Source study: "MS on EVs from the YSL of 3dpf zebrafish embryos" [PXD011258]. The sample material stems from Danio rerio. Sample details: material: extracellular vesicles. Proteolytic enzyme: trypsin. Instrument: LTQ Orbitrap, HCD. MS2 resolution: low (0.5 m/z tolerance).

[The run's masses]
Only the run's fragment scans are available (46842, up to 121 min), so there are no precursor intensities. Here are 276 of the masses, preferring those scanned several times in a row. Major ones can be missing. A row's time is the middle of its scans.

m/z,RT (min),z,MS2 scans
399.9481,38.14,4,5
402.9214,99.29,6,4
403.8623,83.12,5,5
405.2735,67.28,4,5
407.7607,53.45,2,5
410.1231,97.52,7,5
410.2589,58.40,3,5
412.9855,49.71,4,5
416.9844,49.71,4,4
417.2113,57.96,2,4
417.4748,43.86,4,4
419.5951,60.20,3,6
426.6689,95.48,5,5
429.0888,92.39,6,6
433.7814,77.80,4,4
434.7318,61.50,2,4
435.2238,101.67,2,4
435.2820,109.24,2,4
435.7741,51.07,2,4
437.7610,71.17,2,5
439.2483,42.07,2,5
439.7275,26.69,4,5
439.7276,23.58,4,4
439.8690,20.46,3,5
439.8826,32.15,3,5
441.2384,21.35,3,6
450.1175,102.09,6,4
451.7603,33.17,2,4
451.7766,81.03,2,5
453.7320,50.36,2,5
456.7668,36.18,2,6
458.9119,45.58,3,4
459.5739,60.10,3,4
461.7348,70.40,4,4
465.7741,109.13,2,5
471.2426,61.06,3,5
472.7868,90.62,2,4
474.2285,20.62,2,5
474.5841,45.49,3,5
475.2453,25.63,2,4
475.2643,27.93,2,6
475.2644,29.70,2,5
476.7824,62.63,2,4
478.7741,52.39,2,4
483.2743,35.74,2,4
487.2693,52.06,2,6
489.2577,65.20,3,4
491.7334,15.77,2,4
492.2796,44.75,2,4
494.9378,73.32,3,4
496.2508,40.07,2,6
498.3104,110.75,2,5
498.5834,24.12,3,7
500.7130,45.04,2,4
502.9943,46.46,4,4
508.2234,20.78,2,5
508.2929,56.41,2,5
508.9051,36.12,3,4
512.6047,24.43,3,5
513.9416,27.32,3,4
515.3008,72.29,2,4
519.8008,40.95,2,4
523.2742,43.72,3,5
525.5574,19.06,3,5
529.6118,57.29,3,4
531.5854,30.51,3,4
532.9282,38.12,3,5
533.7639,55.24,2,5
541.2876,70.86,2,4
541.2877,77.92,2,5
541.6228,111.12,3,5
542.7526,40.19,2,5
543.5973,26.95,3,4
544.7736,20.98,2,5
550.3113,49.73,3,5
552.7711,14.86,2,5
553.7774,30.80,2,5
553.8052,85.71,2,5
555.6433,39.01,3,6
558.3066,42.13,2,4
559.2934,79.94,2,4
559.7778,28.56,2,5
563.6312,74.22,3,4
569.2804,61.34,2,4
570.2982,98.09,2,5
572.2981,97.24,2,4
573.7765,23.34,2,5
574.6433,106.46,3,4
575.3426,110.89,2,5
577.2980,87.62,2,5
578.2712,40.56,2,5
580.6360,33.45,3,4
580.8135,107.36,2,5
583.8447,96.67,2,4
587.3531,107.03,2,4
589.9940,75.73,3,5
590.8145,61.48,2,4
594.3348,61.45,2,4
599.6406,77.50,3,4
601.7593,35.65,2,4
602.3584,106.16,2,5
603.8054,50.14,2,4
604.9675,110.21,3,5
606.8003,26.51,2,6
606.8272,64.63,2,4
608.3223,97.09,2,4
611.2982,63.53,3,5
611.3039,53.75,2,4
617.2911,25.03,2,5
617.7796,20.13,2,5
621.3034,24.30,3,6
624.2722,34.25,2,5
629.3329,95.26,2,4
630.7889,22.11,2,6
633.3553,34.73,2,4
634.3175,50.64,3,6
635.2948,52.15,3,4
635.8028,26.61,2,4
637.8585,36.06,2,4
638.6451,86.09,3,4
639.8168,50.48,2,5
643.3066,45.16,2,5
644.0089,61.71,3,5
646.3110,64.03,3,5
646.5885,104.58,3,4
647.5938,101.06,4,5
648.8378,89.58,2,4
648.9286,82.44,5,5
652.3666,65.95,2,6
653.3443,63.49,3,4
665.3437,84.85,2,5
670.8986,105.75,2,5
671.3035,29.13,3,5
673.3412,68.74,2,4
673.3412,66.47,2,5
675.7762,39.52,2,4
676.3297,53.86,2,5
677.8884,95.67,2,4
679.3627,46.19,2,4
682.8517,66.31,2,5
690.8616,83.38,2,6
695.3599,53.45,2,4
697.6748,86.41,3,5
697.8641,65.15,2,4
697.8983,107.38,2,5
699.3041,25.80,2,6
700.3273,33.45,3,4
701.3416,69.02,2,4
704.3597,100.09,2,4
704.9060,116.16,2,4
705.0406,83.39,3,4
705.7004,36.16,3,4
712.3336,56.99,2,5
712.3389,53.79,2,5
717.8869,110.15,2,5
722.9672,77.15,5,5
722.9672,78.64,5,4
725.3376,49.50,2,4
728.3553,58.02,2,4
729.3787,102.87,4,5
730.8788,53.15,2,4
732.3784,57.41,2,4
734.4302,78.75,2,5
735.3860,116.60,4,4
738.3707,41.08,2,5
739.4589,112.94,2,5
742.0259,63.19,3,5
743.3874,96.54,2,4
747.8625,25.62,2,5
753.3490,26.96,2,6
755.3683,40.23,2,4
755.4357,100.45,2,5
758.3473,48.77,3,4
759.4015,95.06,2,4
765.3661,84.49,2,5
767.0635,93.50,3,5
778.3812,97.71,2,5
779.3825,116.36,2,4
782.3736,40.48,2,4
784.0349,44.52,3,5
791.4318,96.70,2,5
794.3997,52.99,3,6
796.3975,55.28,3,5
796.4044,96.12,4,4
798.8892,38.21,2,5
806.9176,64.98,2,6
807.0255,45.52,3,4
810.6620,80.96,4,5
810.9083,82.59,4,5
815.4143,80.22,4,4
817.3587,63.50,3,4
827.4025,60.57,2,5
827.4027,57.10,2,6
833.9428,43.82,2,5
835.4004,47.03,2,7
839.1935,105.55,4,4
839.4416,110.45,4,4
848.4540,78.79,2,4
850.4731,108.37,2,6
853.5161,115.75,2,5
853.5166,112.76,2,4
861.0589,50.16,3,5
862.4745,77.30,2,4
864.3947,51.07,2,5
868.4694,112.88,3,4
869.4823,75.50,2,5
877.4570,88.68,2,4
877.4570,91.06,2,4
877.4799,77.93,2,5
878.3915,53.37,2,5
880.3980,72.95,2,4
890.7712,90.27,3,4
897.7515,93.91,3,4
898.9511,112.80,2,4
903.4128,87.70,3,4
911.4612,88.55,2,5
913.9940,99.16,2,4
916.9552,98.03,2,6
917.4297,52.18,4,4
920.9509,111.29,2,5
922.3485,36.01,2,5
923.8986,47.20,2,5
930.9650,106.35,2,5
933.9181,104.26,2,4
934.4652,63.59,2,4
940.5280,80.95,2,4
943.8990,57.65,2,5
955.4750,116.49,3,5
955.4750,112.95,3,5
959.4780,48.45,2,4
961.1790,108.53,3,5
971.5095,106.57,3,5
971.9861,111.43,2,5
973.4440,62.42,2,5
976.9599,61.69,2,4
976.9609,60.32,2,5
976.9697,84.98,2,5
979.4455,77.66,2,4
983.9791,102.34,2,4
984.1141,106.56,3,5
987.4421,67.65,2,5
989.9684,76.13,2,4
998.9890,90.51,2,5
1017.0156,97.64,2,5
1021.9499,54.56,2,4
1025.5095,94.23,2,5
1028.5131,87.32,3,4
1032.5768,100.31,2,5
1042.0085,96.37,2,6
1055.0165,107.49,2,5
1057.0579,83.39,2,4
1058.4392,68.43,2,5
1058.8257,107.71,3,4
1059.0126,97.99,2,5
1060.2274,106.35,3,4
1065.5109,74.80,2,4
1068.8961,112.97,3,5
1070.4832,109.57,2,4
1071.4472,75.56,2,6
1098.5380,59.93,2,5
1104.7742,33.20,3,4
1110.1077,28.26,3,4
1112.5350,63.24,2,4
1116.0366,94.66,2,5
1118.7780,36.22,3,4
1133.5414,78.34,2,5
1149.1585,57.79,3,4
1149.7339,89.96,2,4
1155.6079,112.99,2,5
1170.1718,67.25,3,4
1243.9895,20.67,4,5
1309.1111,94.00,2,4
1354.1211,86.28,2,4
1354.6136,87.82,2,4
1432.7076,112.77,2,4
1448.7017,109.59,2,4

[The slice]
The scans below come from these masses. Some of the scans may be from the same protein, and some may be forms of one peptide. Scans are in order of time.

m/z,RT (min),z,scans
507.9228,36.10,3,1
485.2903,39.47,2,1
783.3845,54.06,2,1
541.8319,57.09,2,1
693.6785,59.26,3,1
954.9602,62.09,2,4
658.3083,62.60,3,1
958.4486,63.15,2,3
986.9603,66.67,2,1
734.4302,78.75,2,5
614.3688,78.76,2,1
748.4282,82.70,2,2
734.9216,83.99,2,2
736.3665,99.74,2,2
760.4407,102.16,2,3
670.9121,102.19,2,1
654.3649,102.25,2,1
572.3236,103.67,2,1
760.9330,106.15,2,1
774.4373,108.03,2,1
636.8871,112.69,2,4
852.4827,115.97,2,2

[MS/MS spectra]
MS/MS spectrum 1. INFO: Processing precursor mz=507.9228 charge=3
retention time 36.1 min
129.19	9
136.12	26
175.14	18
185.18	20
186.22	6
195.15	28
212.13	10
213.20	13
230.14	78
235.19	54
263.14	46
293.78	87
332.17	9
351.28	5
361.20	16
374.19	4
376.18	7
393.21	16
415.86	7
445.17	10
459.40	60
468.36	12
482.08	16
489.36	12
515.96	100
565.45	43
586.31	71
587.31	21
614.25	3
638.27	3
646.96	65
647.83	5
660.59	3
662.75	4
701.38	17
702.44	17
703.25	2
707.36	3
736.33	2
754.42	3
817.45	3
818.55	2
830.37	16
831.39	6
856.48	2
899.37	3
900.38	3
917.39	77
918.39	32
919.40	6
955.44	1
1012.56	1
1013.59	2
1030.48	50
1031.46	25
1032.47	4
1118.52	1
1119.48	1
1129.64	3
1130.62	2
Best match: TQYVISEDPKADR, near certain
Labelled peaks: 136.12 -> immonium Y, 175.14 -> y1, 212.13 -> b2-H2O, 230.14 -> b2, 293.78 -> y5^2, 351.28 -> y6^2, 361.20 -> y3, 376.18 -> b3-NH3, 393.21 -> b3, 415.86 -> y7^2, 459.40 -> y8^2, 489.36 -> y4, 515.96 -> y9^2, 565.45 -> y10^2, 586.31 -> y5, 646.96 -> y11^2, 701.38 -> y6, 830.37 -> y7, 831.39 -> y7 isotope, 899.37 -> y8-H2O, 917.39 -> y8, 918.39 -> y8 isotope, 1030.48 -> y9, 1031.46 -> y9 isotope, 1129.64 -> y10, 1130.62 -> y10 isotope

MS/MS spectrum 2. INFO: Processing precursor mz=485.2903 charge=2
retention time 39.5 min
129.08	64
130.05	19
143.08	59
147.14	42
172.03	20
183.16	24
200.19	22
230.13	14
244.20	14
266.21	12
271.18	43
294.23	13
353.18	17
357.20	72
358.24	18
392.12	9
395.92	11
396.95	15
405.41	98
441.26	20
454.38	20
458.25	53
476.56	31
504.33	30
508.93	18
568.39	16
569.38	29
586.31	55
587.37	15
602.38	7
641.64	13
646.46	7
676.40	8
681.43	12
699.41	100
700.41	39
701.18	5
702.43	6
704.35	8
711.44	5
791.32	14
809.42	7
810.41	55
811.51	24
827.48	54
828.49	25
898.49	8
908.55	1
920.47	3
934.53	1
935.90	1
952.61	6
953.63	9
Best match: AAQLQTPIK, near certain
Labelled peaks: 129.08 -> y1-H2O, 143.08 -> b2, 147.14 -> y1, 230.13 -> y4^2, 271.18 -> b3, 357.20 -> y3, 358.24 -> y3 isotope, 441.26 -> y4-NH3, 458.25 -> y4, 476.56 -> precursor-H2O^2, 568.39 -> y5-H2O, 569.38 -> y5-NH3, 586.31 -> y5, 587.37 -> y5 isotope, 681.43 -> y6-H2O, 699.41 -> y6, 700.41 -> y6 isotope, 809.42 -> y7-H2O, 827.48 -> y7, 828.49 -> y7 isotope, 898.49 -> y8

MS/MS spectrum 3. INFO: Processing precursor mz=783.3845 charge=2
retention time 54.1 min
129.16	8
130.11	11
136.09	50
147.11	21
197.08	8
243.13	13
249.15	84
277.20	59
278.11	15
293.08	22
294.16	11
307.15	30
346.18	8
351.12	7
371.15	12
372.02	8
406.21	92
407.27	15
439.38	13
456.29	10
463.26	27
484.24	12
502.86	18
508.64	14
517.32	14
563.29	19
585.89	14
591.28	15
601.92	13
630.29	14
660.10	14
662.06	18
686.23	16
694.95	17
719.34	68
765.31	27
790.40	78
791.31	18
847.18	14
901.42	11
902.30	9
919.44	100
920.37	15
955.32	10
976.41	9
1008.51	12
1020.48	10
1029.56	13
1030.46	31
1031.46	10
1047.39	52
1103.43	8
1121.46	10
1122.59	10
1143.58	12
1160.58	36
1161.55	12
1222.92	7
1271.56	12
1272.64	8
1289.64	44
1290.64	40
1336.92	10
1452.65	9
Best match: IYELQEAGAQGVC[Carbamidomethyl]K, near certain
Labelled peaks: 129.16 -> y1-H2O, 130.11 -> y1-NH3, 136.09 -> immonium Y, 147.11 -> y1, 249.15 -> a2, 277.20 -> b2, 307.15 -> y2, 406.21 -> y3 or b3, 463.26 -> y4, 591.28 -> y5, 630.29 -> b5-NH3, 719.34 -> y7, 790.40 -> y8, 791.31 -> y8 isotope, 901.42 -> y9-H2O, 919.44 -> y9, 920.37 -> y9 isotope, 1030.46 -> y10-NH3, 1031.46 -> y10-NH3 isotope, 1047.39 -> y10, 1103.43 -> b10, 1143.58 -> b11-NH3 or y11-NH3, 1160.58 -> y11, 1161.55 -> y11 isotope, 1289.64 -> y12, 1290.64 -> y12 isotope, 1452.65 -> y13

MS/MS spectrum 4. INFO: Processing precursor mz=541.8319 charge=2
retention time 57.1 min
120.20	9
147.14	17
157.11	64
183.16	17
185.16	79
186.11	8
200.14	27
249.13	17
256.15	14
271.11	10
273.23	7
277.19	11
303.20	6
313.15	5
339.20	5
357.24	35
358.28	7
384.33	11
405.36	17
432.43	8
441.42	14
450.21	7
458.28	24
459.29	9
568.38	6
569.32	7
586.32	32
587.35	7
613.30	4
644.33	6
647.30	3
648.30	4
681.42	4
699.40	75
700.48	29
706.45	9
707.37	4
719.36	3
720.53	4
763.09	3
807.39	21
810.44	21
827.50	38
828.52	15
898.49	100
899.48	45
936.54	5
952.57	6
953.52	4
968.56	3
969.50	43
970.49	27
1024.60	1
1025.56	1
Against scan 2, the neutral mass is about 113.08 Da heavier. Shared peaks include that scan's y1, y3, y4, y5, y6, y7 and y8. Moved by the same mass: scan 2's b2 to 256.15 (b3 here), b3 to 384.33 (b4 here).
Best match: LAAQLQTPIK, near certain
Labelled peaks: 147.14 -> y1, 157.11 -> a2, 185.16 -> b2, 256.15 -> b3, 339.20 -> y3-H2O, 357.24 -> y3, 358.28 -> y3 isotope, 384.33 -> b4, 405.36 -> y7-H2O^2, 458.28 -> y4, 459.29 -> y4 isotope, 568.38 -> y5-H2O, 569.32 -> y5-NH3, 586.32 -> y5, 587.35 -> y5 isotope, 681.42 -> y6-H2O, 699.40 -> y6, 700.48 -> y6 isotope, 810.44 -> y7-NH3, 827.50 -> y7, 828.52 -> y7 isotope, 898.49 -> y8, 899.48 -> y8 isotope, 936.54 -> b9, 952.57 -> y9-NH3, 953.52 -> y9-NH3 isotope, 969.50 -> y9, 970.49 -> y9 isotope

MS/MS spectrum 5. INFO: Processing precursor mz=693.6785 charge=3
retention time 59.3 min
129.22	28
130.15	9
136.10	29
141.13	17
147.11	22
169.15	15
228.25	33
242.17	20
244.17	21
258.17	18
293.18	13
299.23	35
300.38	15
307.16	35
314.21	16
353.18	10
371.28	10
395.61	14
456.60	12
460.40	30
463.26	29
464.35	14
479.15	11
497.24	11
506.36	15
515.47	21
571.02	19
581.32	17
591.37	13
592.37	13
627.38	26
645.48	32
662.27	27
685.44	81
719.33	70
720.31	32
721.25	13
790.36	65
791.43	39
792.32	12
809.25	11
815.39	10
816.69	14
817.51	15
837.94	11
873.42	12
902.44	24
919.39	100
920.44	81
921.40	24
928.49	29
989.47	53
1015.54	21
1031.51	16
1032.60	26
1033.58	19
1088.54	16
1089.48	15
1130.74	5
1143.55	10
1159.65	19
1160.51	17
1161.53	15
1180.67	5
Relative to scan 3, the neutral mass is about 513.26 Da heavier. Recurring here: scan 3's y1, y2, y4, y5 and y7.
Best match: [Acetyl]-KTQNIYELQEAGAQGVC[Carbamidomethyl]K, toss-up; or K[Acetyl]TQNIYELQEAGAQGVC[Carbamidomethyl]K, long shot
Labelled peaks under the best match: 136.10 -> immonium Y, 147.11 -> y1, 244.17 -> a2, 307.16 -> y2, 314.21 -> b5^2, 395.61 -> b6^2 or y8^2, 460.40 -> y9^2 or b7^2, 463.26 -> y4, 497.24 -> b4-NH3, 591.37 -> y5, 627.38 -> b5, 645.48 -> y12^2 or b10^2, 662.27 -> y6, 719.33 -> y7, 720.31 -> y7 isotope, 790.36 -> y8 or b6, 902.44 -> b7-NH3, 919.39 -> y9 or b7, 1032.60 -> b8, 1033.58 -> b8 isotope, 1143.55 -> y11-NH3 or b9-NH3

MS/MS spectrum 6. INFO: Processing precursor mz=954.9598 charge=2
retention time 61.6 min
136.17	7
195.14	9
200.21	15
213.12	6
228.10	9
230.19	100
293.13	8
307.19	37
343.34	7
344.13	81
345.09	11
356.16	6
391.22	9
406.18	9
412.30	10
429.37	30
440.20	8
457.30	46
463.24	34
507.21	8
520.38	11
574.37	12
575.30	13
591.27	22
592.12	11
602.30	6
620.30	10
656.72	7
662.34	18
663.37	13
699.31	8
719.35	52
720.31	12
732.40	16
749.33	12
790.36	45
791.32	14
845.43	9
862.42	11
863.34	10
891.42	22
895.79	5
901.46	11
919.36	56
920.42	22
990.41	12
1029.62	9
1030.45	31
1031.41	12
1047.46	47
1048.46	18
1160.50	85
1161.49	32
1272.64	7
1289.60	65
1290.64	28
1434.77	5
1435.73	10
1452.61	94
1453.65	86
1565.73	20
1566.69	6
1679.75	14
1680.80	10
Compared with scan 3, the neutral mass is about 343.15 Da heavier. Shared peaks include scan 3's y5, y7, y8, y9, y10, y11, y12 and y13. Shifted by that mass: that scan's b2 to 620.30 (b5 here).
Best match: TQNIYELQEAGAQGVC[Carbamidomethyl]K, near certain
Labelled peaks: 136.17 -> immonium Y, 213.12 -> b2-NH3, 230.19 -> b2, 307.19 -> y2, 344.13 -> b3, 406.18 -> y3, 440.20 -> b4-NH3, 457.30 -> b4, 463.24 -> y4, 591.27 -> y5, 592.12 -> y5 isotope, 602.30 -> b5-H2O, 620.30 -> b5, 662.34 -> y6, 719.35 -> y7, 720.31 -> y7 isotope, 732.40 -> b6-NH3, 749.33 -> b6, 790.36 -> y8, 791.32 -> y8 isotope, 845.43 -> b7-NH3, 862.42 -> b7, 901.46 -> y9-H2O, 919.36 -> y9, 920.42 -> y9 isotope, 990.41 -> b8, 1030.45 -> y10-NH3, 1031.41 -> y10-NH3 isotope, 1047.46 -> y10, 1048.46 -> y10 isotope, 1160.50 -> y11, 1161.49 -> y11 isotope, 1272.64 -> y12-NH3, 1289.60 -> y12, 1290.64 -> y12 isotope, 1434.77 -> y13-H2O, 1435.73 -> y13-NH3, 1452.61 -> y13, 1453.65 -> y13 isotope, 1565.73 -> y14, 1566.69 -> y14 isotope, 1679.75 -> y15, 1680.80 -> y15 isotope

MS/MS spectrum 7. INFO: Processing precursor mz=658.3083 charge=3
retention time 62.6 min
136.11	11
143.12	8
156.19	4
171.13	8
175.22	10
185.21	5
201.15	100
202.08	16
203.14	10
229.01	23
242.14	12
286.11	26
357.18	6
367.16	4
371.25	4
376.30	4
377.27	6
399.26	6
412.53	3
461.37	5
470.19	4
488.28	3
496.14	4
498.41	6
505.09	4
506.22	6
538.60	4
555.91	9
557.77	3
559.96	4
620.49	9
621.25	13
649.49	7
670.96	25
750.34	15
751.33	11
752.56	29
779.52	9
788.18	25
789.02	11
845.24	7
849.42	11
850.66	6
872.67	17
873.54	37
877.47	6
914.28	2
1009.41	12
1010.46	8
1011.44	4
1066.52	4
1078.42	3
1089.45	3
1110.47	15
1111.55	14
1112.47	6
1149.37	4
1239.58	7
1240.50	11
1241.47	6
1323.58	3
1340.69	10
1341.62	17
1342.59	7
Best match: DIGLAYTETC[Carbamidomethyl]VEC[Carbamidomethyl]TK[Carbamidomethyl]R, likely
Labelled peaks: 136.11 -> immonium Y, 175.22 -> y1, 201.15 -> a2, 229.01 -> b2, 286.11 -> b3, 399.26 -> b4, 461.37 -> y3, 470.19 -> b5, 555.91 -> y8^2, 620.49 -> y9^2, 621.25 -> y4, 670.96 -> y10^2, 750.34 -> y5, 752.56 -> y11^2, 788.18 -> y12^2, 849.42 -> y6, 872.67 -> y14^2, 1009.41 -> y7, 1010.46 -> y7 isotope, 1110.47 -> y8, 1239.58 -> y9, 1323.58 -> y10-NH3, 1340.69 -> y10

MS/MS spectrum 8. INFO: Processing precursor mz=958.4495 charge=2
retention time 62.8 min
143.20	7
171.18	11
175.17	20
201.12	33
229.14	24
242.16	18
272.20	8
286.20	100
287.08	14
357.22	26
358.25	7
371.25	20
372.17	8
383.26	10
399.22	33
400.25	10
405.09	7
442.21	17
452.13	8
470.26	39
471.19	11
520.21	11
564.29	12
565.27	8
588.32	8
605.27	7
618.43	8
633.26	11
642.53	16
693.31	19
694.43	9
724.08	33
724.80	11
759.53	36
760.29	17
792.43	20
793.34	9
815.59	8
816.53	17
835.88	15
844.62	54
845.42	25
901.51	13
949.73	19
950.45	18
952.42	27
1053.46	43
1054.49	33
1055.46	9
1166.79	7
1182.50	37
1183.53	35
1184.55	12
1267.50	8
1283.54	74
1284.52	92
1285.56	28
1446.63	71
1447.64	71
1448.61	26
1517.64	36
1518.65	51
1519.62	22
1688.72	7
Best match: DIGLAYTETC[Carbamidomethyl]VEC[Carbamidomethyl]TKR, near certain
Labelled peaks: 175.17 -> y1, 201.12 -> a2, 229.14 -> b2, 286.20 -> b3, 371.25 -> a4, 399.22 -> b4, 400.25 -> b4 isotope, 442.21 -> a5, 452.13 -> b5-H2O, 470.26 -> b5, 471.19 -> b5 isotope, 564.29 -> y4, 605.27 -> a6, 633.26 -> b6, 642.53 -> y10^2, 693.31 -> y5, 694.43 -> y5 isotope, 724.08 -> y11^2, 759.53 -> y12^2, 792.43 -> y6, 793.34 -> y6 isotope, 844.62 -> y14^2, 949.73 -> precursor-H2O^2, 952.42 -> y7, 1053.46 -> y8, 1054.49 -> y8 isotope, 1182.50 -> y9, 1183.53 -> y9 isotope, 1283.54 -> y10, 1446.63 -> y11, 1447.64 -> y11 isotope, 1517.64 -> y12

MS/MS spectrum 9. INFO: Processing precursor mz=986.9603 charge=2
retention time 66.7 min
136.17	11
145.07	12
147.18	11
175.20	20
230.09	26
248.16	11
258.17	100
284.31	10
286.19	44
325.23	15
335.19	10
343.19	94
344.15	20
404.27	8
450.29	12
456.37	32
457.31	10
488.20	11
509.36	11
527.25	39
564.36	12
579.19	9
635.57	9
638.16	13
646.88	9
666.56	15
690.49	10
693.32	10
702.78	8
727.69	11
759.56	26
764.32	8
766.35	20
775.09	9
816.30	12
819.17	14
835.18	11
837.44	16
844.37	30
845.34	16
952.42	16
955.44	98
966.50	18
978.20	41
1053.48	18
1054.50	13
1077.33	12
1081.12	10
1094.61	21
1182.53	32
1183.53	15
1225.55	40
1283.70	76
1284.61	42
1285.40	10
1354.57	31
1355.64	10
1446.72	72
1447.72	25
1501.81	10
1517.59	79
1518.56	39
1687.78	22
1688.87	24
Best match: [Carbamidomethyl]-DIGLAYTETC[Carbamidomethyl]VEC[Carbamidomethyl]TKR, toss-up; or D[Carbamidomethyl]IGLAYTETC[Carbamidomethyl]VEC[Carbamidomethyl]TKR, long shot
Labelled peaks under the best match: 136.17 -> immonium Y, 145.07 -> a1, 175.20 -> y1, 258.17 -> a2, 286.19 -> b2, 325.23 -> b3-H2O, 343.19 -> b3, 404.27 -> y3, 456.37 -> b4, 457.31 -> b4 isotope, 509.36 -> b5-H2O, 527.25 -> b5 or y8^2, 564.36 -> y4, 690.49 -> b6, 693.32 -> y5, 759.56 -> y12^2, 844.37 -> y14^2, 952.42 -> y7, 978.20 -> precursor-H2O^2, 1053.48 -> y8, 1054.50 -> y8 isotope, 1182.53 -> y9, 1183.53 -> y9 isotope, 1283.70 -> y10, 1284.61 -> y10 isotope, 1446.72 -> y11, 1447.72 -> y11 isotope, 1517.59 -> y12, 1518.56 -> y12 isotope, 1687.78 -> y14, 1688.87 -> y14 isotope

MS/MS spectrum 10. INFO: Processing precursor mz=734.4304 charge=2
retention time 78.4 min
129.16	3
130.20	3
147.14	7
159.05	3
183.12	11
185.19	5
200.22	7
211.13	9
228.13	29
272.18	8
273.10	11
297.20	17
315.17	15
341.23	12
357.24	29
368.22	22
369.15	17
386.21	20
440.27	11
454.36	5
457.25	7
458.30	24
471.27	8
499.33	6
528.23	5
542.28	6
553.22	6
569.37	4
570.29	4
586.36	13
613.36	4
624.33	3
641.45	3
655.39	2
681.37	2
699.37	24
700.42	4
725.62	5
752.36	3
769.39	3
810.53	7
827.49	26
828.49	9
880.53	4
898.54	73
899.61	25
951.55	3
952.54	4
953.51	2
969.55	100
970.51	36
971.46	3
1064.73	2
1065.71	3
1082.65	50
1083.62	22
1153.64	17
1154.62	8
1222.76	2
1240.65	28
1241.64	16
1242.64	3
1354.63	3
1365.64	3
Compared with scan 4, the neutral mass is about 385.20 Da heavier. Shared peaks include that scan's y1, y3, y4, y5, y6, y7, y8 and y9. Shifted by that mass: that scan's b2 to 570.29 (b6 here), b3 to 641.45 (b7 here), b4 to 769.39 (b8 here).
Best match: LNSALAAQLQTPIK, near certain
Labelled peaks: 129.16 -> y1-H2O, 130.20 -> y1-NH3, 147.14 -> y1, 200.22 -> a2, 211.13 -> b2-NH3, 228.13 -> b2, 297.20 -> b3-H2O, 315.17 -> b3, 357.24 -> y3, 368.22 -> b4-H2O, 386.21 -> b4, 440.27 -> y4-H2O, 458.30 -> y4, 471.27 -> a5, 499.33 -> b5, 542.28 -> a6, 553.22 -> b6-NH3, 569.37 -> y5-NH3, 570.29 -> b6, 586.36 -> y5, 613.36 -> a7, 624.33 -> b7-NH3, 641.45 -> b7, 681.37 -> y6-H2O, 699.37 -> y6, 700.42 -> y6 isotope, 725.62 -> precursor-H2O^2, 752.36 -> b8-NH3, 769.39 -> b8, 810.53 -> y7-NH3, 827.49 -> y7, 828.49 -> y7 isotope, 880.53 -> y8-H2O, 898.54 -> y8, 899.61 -> y8 isotope, 951.55 -> y9-H2O, 952.54 -> y9-NH3, 953.51 -> y9-NH3 isotope, 969.55 -> y9, 970.51 -> y9 isotope, 1064.73 -> y10-H2O, 1065.71 -> y10-NH3, 1082.65 -> y10, 1083.62 -> y10 isotope, 1153.64 -> y11, 1154.62 -> y11 isotope, 1222.76 -> y12-H2O, 1240.65 -> y12, 1241.64 -> y12 isotope, 1354.63 -> y13

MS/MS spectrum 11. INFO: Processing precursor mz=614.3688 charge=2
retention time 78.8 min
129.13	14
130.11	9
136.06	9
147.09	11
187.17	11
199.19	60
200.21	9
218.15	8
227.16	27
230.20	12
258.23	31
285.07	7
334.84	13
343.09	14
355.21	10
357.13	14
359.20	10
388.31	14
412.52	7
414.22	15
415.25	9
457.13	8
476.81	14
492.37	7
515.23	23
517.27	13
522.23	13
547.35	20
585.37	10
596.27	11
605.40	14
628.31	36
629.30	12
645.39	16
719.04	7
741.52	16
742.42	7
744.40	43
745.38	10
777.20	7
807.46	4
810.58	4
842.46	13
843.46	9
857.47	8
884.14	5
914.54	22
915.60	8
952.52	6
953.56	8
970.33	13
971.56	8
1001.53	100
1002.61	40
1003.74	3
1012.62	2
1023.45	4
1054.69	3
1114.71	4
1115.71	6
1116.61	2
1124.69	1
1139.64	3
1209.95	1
Best match: LLSGIVQEGLAK, near certain
Labelled peaks: 129.13 -> y1-H2O, 147.09 -> y1, 199.19 -> a2, 218.15 -> y2, 227.16 -> b2, 388.31 -> y4, 492.37 -> y10-H2O^2, 517.27 -> y5, 605.40 -> precursor-H2O^2, 628.31 -> y6-NH3, 629.30 -> y6-NH3 isotope, 645.39 -> y6, 744.40 -> y7, 745.38 -> y7 isotope, 857.47 -> y8, 914.54 -> y9, 915.60 -> y9 isotope, 1001.53 -> y10, 1002.61 -> y10 isotope, 1114.71 -> y11

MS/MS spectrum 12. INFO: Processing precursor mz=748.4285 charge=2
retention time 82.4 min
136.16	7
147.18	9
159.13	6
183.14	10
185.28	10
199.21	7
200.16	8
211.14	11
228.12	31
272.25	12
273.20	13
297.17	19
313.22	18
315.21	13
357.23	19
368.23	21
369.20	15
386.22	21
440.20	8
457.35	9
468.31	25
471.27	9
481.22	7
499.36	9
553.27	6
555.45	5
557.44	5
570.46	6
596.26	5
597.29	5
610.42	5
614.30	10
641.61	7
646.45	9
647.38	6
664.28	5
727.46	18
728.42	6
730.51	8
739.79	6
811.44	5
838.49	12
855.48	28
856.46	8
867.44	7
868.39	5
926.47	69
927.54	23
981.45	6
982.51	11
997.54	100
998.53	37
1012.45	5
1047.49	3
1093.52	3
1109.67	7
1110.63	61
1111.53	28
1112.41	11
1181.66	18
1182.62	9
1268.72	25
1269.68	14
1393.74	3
Against scan 10, the neutral mass is about 28.00 Da heavier. Recurring here: scan 10's b2, b3, b4, b5, y1 and y3. Shifted by that mass: that scan's y5 to 614.30, y6 to 727.46, y7 to 855.48, y8 to 926.47, y9 to 997.54.
Best match: LNSALAAQLQT[Formyl]PIK, very likely
Labelled peaks: 147.18 -> y1, 200.16 -> a2, 211.14 -> b2-NH3, 228.12 -> b2, 297.17 -> b3-H2O, 315.21 -> b3, 357.23 -> y3, 368.23 -> b4-H2O, 386.22 -> b4, 468.31 -> y4-H2O, 471.27 -> a5, 481.22 -> b5-H2O, 499.36 -> b5, 553.27 -> b6-NH3, 596.26 -> y5-H2O, 597.29 -> y5-NH3, 614.30 -> y5, 727.46 -> y6, 728.42 -> y6 isotope, 838.49 -> y7-NH3, 855.48 -> y7, 856.46 -> y7 isotope, 926.47 -> y8, 927.54 -> y8 isotope, 982.51 -> a10, 997.54 -> y9, 998.53 -> y9 isotope, 1093.52 -> y10-NH3, 1110.63 -> y10, 1111.53 -> y10 isotope, 1181.66 -> y11, 1182.62 -> y11 isotope, 1268.72 -> y12, 1269.68 -> y12 isotope

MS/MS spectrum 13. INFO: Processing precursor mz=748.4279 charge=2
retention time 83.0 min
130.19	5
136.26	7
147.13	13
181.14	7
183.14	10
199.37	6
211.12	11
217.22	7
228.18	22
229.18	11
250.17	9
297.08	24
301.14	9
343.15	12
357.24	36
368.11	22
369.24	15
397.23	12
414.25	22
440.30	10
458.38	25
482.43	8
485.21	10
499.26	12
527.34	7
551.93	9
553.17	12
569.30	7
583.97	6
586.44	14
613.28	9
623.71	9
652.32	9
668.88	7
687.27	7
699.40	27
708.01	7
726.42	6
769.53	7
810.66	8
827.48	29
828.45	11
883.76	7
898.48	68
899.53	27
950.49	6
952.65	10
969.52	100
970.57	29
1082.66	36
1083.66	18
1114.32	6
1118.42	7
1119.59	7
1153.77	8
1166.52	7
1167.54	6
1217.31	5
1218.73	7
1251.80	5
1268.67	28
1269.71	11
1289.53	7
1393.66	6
Same precursor as scan 12. A modification may sit on another residue here, which would move the fragments between the two sites. Recurring here: scan 12's b2, y1, y3 and y12.
Best match: LNS[Formyl]ALAAQLQTPIK, very likely
Labelled peaks: 130.19 -> y1-NH3, 147.13 -> y1, 211.12 -> b2-NH3, 228.18 -> b2, 343.15 -> b3, 357.24 -> y3, 397.23 -> b4-NH3, 414.25 -> b4 or y7^2, 440.30 -> y4-H2O, 458.38 -> y4, 485.21 -> y9^2, 499.26 -> a5, 527.34 -> b5, 569.30 -> y5-NH3, 586.44 -> y5, 652.32 -> b7-NH3, 699.40 -> y6, 827.48 -> y7, 828.45 -> y7 isotope, 898.48 -> y8, 899.53 -> y8 isotope, 969.52 -> y9, 970.57 -> y9 isotope, 1082.66 -> y10, 1083.66 -> y10 isotope, 1153.77 -> y11, 1218.73 -> b12-H2O, 1251.80 -> y12-NH3, 1268.67 -> y12, 1269.71 -> y12 isotope

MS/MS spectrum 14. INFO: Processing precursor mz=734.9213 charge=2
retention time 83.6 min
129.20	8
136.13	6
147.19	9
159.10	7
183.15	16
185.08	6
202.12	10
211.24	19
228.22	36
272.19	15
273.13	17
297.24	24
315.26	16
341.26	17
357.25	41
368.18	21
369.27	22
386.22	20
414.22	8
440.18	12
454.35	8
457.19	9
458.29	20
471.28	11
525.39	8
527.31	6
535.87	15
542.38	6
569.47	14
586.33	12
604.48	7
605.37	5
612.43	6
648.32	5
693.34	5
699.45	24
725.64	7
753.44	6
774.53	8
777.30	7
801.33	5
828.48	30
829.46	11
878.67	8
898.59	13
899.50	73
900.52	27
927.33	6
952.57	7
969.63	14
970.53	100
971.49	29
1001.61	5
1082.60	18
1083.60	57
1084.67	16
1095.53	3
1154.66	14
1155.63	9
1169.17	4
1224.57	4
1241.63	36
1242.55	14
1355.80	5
Compared with scan 10, the neutral mass is about 0.98 Da heavier. Shared peaks include scan 10's b2, b3, b4, y1, y3, y4, y5 and y6.
Best match: LNSALAAQ[Deamidated]LQTPIK, near certain
Labelled peaks: 129.20 -> y1-H2O, 147.19 -> y1, 211.24 -> b2-NH3, 228.22 -> b2, 297.24 -> b3-H2O, 315.26 -> b3, 357.25 -> y3, 368.18 -> b4-H2O, 369.27 -> b4-NH3, 386.22 -> b4, 458.29 -> y4, 471.28 -> a5, 586.33 -> y5, 612.43 -> y12-H2O^2, 699.45 -> y6, 753.44 -> b8-NH3, 828.48 -> y7, 829.46 -> y7 isotope, 899.50 -> y8, 900.52 -> y8 isotope, 952.57 -> y9-H2O, 970.53 -> y9, 971.49 -> y9 isotope, 1083.60 -> y10, 1084.67 -> y10 isotope, 1095.53 -> b11-NH3, 1154.66 -> y11, 1155.63 -> y11 isotope, 1241.63 -> y12, 1242.55 -> y12 isotope, 1355.80 -> y13

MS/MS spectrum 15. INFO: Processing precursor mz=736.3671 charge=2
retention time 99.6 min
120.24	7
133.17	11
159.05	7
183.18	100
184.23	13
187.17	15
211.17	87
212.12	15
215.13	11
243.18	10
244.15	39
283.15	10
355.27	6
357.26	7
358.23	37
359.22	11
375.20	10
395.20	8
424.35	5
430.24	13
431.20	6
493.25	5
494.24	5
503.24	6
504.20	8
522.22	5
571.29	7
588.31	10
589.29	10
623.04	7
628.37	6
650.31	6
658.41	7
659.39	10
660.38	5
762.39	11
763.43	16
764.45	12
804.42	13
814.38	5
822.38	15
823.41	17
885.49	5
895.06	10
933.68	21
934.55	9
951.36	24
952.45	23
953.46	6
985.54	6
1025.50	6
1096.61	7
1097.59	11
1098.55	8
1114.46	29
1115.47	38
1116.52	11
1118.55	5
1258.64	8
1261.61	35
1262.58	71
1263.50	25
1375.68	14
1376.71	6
Best match: PLFYEYAGTWPK, near certain
Labelled peaks: 120.24 -> immonium F, 159.05 -> immonium W, 183.18 -> a2, 211.17 -> b2, 244.15 -> y2, 358.23 -> b3, 359.22 -> b3 isotope, 430.24 -> y3, 493.25 -> a4, 503.24 -> b4-H2O, 504.20 -> b4-NH3, 571.29 -> y5-NH3, 588.31 -> y5, 650.31 -> b5, 659.39 -> y6, 660.38 -> y6 isotope, 804.42 -> y7-H2O, 822.38 -> y7, 951.36 -> y8, 1025.50 -> b9-NH3, 1096.61 -> y9-H2O, 1114.46 -> y9, 1261.61 -> y10

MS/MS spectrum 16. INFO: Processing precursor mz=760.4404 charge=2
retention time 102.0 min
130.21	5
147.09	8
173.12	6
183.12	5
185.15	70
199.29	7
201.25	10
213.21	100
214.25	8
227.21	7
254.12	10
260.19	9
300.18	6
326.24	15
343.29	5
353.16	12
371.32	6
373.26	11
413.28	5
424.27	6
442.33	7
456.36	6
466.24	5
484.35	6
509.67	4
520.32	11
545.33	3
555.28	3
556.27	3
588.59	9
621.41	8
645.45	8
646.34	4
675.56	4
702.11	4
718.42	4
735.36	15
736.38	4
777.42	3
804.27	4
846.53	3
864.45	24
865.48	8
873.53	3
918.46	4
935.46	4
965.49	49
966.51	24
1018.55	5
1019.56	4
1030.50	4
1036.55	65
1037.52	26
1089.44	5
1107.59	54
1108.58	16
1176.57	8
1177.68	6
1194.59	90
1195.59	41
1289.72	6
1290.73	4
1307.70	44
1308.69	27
Best match: VLLSAATENTFLLK, near certain
Labelled peaks: 147.09 -> y1, 185.15 -> a2, 213.21 -> b2, 260.19 -> y2, 326.24 -> b3, 373.26 -> y3, 413.28 -> b4, 456.36 -> a5, 466.24 -> b5-H2O, 484.35 -> b5, 520.32 -> y4, 545.33 -> y10-H2O^2, 555.28 -> b6, 621.41 -> y5, 645.45 -> y12-H2O^2, 718.42 -> y6-NH3, 735.36 -> y6, 736.38 -> y6 isotope, 846.53 -> y7-H2O, 864.45 -> y7, 865.48 -> y7 isotope, 965.49 -> y8, 966.51 -> y8 isotope, 1018.55 -> y9-H2O, 1036.55 -> y9, 1037.52 -> y9 isotope, 1107.59 -> y10, 1108.58 -> y10 isotope, 1176.57 -> y11-H2O, 1194.59 -> y11, 1195.59 -> y11 isotope, 1289.72 -> y12-H2O, 1307.70 -> y12, 1308.69 -> y12 isotope

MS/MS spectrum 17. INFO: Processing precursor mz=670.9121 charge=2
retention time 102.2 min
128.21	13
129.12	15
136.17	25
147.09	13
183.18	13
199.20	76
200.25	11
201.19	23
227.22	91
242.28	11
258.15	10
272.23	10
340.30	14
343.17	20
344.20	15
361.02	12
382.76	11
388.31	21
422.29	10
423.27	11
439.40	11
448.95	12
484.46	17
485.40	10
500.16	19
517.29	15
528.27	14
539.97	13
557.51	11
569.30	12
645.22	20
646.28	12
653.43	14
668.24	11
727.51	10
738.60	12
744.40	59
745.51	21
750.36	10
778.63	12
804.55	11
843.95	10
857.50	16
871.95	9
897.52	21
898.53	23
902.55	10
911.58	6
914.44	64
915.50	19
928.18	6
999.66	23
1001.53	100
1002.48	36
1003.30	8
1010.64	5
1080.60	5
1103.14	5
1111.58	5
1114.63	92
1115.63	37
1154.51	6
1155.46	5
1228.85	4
Against scan 11, this peptide measures about 113.09 Da heavier. The peaks in common include scan 11's y4, y5, y6, y7, y8, y9, y10 and y11.
Best match: LLLSGIVQEGLAK, near certain
Labelled peaks: 129.12 -> y1-H2O, 147.09 -> y1, 199.20 -> a2, 201.19 -> y2-NH3, 227.22 -> b2, 340.30 -> b3, 388.31 -> y4, 484.46 -> b5, 517.29 -> y5, 645.22 -> y6, 744.40 -> y7, 745.51 -> y7 isotope, 857.50 -> y8, 897.52 -> y9-NH3, 914.44 -> y9, 915.50 -> y9 isotope, 1001.53 -> y10, 1002.48 -> y10 isotope, 1010.64 -> b10, 1114.63 -> y11, 1115.63 -> y11 isotope

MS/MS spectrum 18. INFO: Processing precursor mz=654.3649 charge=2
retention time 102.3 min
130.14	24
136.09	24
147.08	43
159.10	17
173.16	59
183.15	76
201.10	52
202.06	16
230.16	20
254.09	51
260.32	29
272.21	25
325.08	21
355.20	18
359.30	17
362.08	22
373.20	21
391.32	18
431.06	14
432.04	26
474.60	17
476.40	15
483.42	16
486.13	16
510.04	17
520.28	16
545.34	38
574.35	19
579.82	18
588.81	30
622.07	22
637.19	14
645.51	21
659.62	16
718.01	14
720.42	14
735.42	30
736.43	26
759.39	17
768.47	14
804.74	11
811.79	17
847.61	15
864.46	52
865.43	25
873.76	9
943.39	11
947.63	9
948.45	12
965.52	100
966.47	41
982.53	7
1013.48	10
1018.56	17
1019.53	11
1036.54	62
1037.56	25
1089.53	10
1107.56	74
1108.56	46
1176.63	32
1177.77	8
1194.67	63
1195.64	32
Compared with scan 16, the neutral mass is about 212.15 Da lighter. Recurring here: scan 16's y3, y4, y6, y7, y8, y9, y10 and y11. Shifted by that mass: scan 16's b4 to 201.10 (b2 here), b5 to 272.21 (b3 here).
Best match: LSAATENTFLLK, near certain
Labelled peaks: 130.14 -> y1-NH3, 147.08 -> y1, 173.16 -> a2, 183.15 -> b2-H2O, 201.10 -> b2, 254.09 -> b3-H2O, 260.32 -> y2, 272.21 -> b3, 325.08 -> b4-H2O, 355.20 -> y3-H2O, 373.20 -> y3, 483.42 -> y8^2, 520.28 -> y4, 645.51 -> precursor-H2O^2, 735.42 -> y6, 864.46 -> y7, 865.43 -> y7 isotope, 948.45 -> y8-NH3, 965.52 -> y8, 966.47 -> y8 isotope, 1018.56 -> y9-H2O, 1036.54 -> y9, 1037.56 -> y9 isotope, 1089.53 -> y10-H2O, 1107.56 -> y10, 1108.56 -> y10 isotope, 1194.67 -> y11, 1195.64 -> y11 isotope

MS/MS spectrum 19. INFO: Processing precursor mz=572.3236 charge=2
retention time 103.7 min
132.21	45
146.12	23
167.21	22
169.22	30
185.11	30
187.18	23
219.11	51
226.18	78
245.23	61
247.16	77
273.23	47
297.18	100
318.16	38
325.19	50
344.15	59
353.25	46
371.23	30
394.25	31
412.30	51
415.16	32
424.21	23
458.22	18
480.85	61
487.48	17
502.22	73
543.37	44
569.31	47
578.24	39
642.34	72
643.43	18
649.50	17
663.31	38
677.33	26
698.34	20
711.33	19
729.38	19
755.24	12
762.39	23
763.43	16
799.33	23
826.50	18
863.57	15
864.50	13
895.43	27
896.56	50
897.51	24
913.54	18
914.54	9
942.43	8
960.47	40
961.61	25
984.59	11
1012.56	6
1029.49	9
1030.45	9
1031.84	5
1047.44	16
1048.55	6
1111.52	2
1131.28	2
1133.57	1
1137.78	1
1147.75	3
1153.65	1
Best match: VFAPAGVSPSVL, near certain
Labelled peaks: 132.21 -> y1, 219.11 -> a2, 247.16 -> b2, 318.16 -> y3 or b3, 415.16 -> y4 or b4, 458.22 -> a5, 502.22 -> y5, 543.37 -> b6, 642.34 -> b7, 643.43 -> b7 isotope, 711.33 -> b8-H2O, 729.38 -> y8 or b8, 826.50 -> y9 or b9, 895.43 -> b10-H2O, 897.51 -> y10, 913.54 -> b10, 914.54 -> b10 isotope, 1012.56 -> b11

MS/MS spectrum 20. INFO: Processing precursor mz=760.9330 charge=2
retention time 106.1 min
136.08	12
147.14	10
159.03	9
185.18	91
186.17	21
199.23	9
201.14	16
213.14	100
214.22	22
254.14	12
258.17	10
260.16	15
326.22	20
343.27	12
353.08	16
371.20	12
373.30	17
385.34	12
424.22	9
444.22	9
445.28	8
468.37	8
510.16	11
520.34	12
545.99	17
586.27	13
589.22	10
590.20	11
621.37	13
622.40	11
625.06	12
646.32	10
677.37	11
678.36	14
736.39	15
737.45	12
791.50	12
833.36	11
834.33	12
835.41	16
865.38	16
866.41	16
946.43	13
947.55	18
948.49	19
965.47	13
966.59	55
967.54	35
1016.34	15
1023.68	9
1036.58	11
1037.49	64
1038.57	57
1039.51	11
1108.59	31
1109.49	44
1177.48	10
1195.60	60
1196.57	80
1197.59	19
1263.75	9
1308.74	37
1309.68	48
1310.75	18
Compared with scan 16, the neutral mass is about 0.99 Da heavier. Shared peaks include scan 16's b2, b3, y1, y2, y3, y4 and y5.
Best match: VLLSAATEN[Deamidated]TFLLK, near certain
Labelled peaks: 147.14 -> y1, 185.18 -> a2, 213.14 -> b2, 260.16 -> y2, 326.22 -> b3, 373.30 -> y3, 385.34 -> a4, 520.34 -> y4, 621.37 -> y5, 736.39 -> y6, 865.38 -> y7, 948.49 -> y8-H2O, 966.59 -> y8, 967.54 -> y8 isotope, 1037.49 -> y9, 1108.59 -> y10, 1195.60 -> y11, 1308.74 -> y12

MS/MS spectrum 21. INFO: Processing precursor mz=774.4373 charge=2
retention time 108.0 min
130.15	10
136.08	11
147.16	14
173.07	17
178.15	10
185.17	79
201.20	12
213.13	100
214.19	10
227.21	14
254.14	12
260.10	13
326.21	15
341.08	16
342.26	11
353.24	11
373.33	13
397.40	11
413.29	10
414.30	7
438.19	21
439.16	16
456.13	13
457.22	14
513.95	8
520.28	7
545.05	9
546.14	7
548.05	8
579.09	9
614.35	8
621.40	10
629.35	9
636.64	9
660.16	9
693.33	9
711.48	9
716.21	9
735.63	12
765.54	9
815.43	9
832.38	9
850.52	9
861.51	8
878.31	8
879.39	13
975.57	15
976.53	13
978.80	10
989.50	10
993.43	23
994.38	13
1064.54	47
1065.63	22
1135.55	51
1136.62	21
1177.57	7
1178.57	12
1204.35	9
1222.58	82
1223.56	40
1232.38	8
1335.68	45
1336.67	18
Compared with scan 16, the neutral mass is about 27.99 Da heavier. The peaks in common include scan 16's b2, b3, b4, y1, y2, y3, y4 and y5. Shifted by that mass: that scan's y8 to 993.43, y9 to 1064.54, y10 to 1135.55, y11 to 1222.58, y12 to 1335.68.
Best match: VLLSAAT[Formyl]ENTFLLK, very likely
Labelled peaks: 130.15 -> y1-NH3, 147.16 -> y1, 185.17 -> a2, 213.13 -> b2, 260.10 -> y2, 326.21 -> b3, 373.33 -> y3, 413.29 -> b4, 520.28 -> y4, 621.40 -> y5, 765.54 -> precursor-H2O^2, 993.43 -> y8, 994.38 -> y8 isotope, 1064.54 -> y9, 1065.63 -> y9 isotope, 1135.55 -> y10, 1136.62 -> y10 isotope, 1222.58 -> y11, 1223.56 -> y11 isotope, 1335.68 -> y12, 1336.67 -> y12 isotope

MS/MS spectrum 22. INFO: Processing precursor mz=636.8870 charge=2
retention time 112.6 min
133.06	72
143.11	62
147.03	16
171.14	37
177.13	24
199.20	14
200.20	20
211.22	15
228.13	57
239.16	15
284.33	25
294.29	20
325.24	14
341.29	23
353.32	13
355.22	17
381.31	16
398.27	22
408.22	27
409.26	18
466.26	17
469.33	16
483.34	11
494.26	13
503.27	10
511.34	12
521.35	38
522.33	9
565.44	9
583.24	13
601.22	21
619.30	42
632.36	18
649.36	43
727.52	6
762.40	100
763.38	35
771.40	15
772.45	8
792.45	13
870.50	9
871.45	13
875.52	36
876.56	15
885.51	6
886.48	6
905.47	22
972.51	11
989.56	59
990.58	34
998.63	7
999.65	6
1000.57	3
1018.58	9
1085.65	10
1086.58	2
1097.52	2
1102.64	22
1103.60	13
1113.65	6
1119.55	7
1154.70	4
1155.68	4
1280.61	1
Best match: GILNILQLNFK, near certain
Labelled peaks: 143.11 -> a2, 147.03 -> y1, 171.14 -> b2, 284.33 -> b3, 294.29 -> y2, 325.24 -> y5^2, 381.31 -> b4-NH3, 398.27 -> b4, 408.22 -> y3, 483.34 -> a5, 494.26 -> b5-NH3, 503.27 -> y4-H2O, 511.34 -> b5, 521.35 -> y4, 522.33 -> y4 isotope, 632.36 -> y5-NH3, 649.36 -> y5, 762.40 -> y6, 763.38 -> y6 isotope, 875.52 -> y7, 876.56 -> y7 isotope, 972.51 -> y8-NH3, 989.56 -> y8, 990.58 -> y8 isotope, 1085.65 -> y9-NH3, 1086.58 -> y9-NH3 isotope, 1102.64 -> y9, 1103.60 -> y9 isotope

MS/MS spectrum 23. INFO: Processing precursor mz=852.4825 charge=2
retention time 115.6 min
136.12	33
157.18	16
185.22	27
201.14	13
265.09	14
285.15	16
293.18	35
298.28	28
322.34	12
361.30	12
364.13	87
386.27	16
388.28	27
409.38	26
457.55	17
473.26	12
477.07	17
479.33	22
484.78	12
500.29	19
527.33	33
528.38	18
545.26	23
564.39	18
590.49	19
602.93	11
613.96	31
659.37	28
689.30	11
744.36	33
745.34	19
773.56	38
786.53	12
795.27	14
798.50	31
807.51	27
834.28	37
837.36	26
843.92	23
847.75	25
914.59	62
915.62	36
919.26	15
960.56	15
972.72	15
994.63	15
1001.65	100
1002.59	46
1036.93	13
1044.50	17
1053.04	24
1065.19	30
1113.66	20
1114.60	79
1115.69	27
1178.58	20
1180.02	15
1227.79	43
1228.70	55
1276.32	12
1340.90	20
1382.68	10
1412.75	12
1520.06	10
Against scan 17, the neutral mass is about 363.14 Da heavier. Recurring here: scan 17's y4, y7, y9, y10 and y11. Shifted by that mass: that scan's b2 to 590.49 (b5 here).
Best match: YEALLLSGIVQEGLAK, near certain
Labelled peaks: 201.14 -> y2-NH3, 265.09 -> a2, 293.18 -> b2, 364.13 -> b3, 388.28 -> y4, 500.29 -> y5-NH3, 590.49 -> b5, 744.36 -> y7, 745.34 -> y7 isotope, 914.59 -> y9, 915.62 -> y9 isotope, 960.56 -> b9, 1001.65 -> y10, 1002.59 -> y10 isotope, 1114.60 -> y11, 1115.69 -> y11 isotope, 1227.79 -> y12, 1340.90 -> y13

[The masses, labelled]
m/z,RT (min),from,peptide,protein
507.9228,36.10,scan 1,TQYVISEDPKADR,vtg2
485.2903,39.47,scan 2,AAQLQTPIK,vtg2
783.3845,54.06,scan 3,IYELQEAGAQGVC[Carbamidomethyl]K,vtg2
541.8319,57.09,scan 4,LAAQLQTPIK,vtg2
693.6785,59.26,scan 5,[Acetyl]-KTQNIYELQEAGAQGVC[Carbamidomethyl]K (uncertain),"vtg2, if the peptide is right"
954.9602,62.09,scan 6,TQNIYELQEAGAQGVC[Carbamidomethyl]K,vtg2
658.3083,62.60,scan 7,DIGLAYTETC[Carbamidomethyl]VEC[Carbamidomethyl]TK[Carbamidomethyl]R (uncertain),"vtg2, if the peptide is right"
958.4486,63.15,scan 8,DIGLAYTETC[Carbamidomethyl]VEC[Carbamidomethyl]TKR,vtg2
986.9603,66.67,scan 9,[Carbamidomethyl]-DIGLAYTETC[Carbamidomethyl]VEC[Carbamidomethyl]TKR (only a guess),"vtg2, if the peptide is right"
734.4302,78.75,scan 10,LNSALAAQLQTPIK,vtg2
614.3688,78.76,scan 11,LLSGIVQEGLAK,vtg2
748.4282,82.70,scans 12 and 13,LNS[Formyl]ALAAQLQTPIK,vtg2
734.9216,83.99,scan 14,LNSALAAQ[Deamidated]LQTPIK,vtg2
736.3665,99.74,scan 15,PLFYEYAGTWPK,vtg2
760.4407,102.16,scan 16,VLLSAATENTFLLK,vtg2
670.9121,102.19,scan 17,LLLSGIVQEGLAK,vtg2
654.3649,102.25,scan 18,LSAATENTFLLK,vtg2
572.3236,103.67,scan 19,VFAPAGVSPSVL,vtg2
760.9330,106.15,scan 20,VLLSAATEN[Deamidated]TFLLK,vtg2
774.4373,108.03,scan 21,VLLSAAT[Formyl]ENTFLLK,vtg2
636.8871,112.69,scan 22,GILNILQLNFK,vtg2
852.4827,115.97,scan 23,YEALLLSGIVQEGLAK,vtg2

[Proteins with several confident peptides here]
- Scans 1, 2, 3, 4, 6, 8, 10, 11, 12, 13, 14, 15, 16, 17, 18, 19, 20, 21, 22 and 23: 15 peptides of Vitellogenin 2 (vtg2, Q1MTC4). These scans cover residues 34-49, 58-71, 75-86, 95-108, 119-130, 135-145, 147-176 and 195-210 of its 1631 residues. Scans 5, 7 and 9 may belong here too.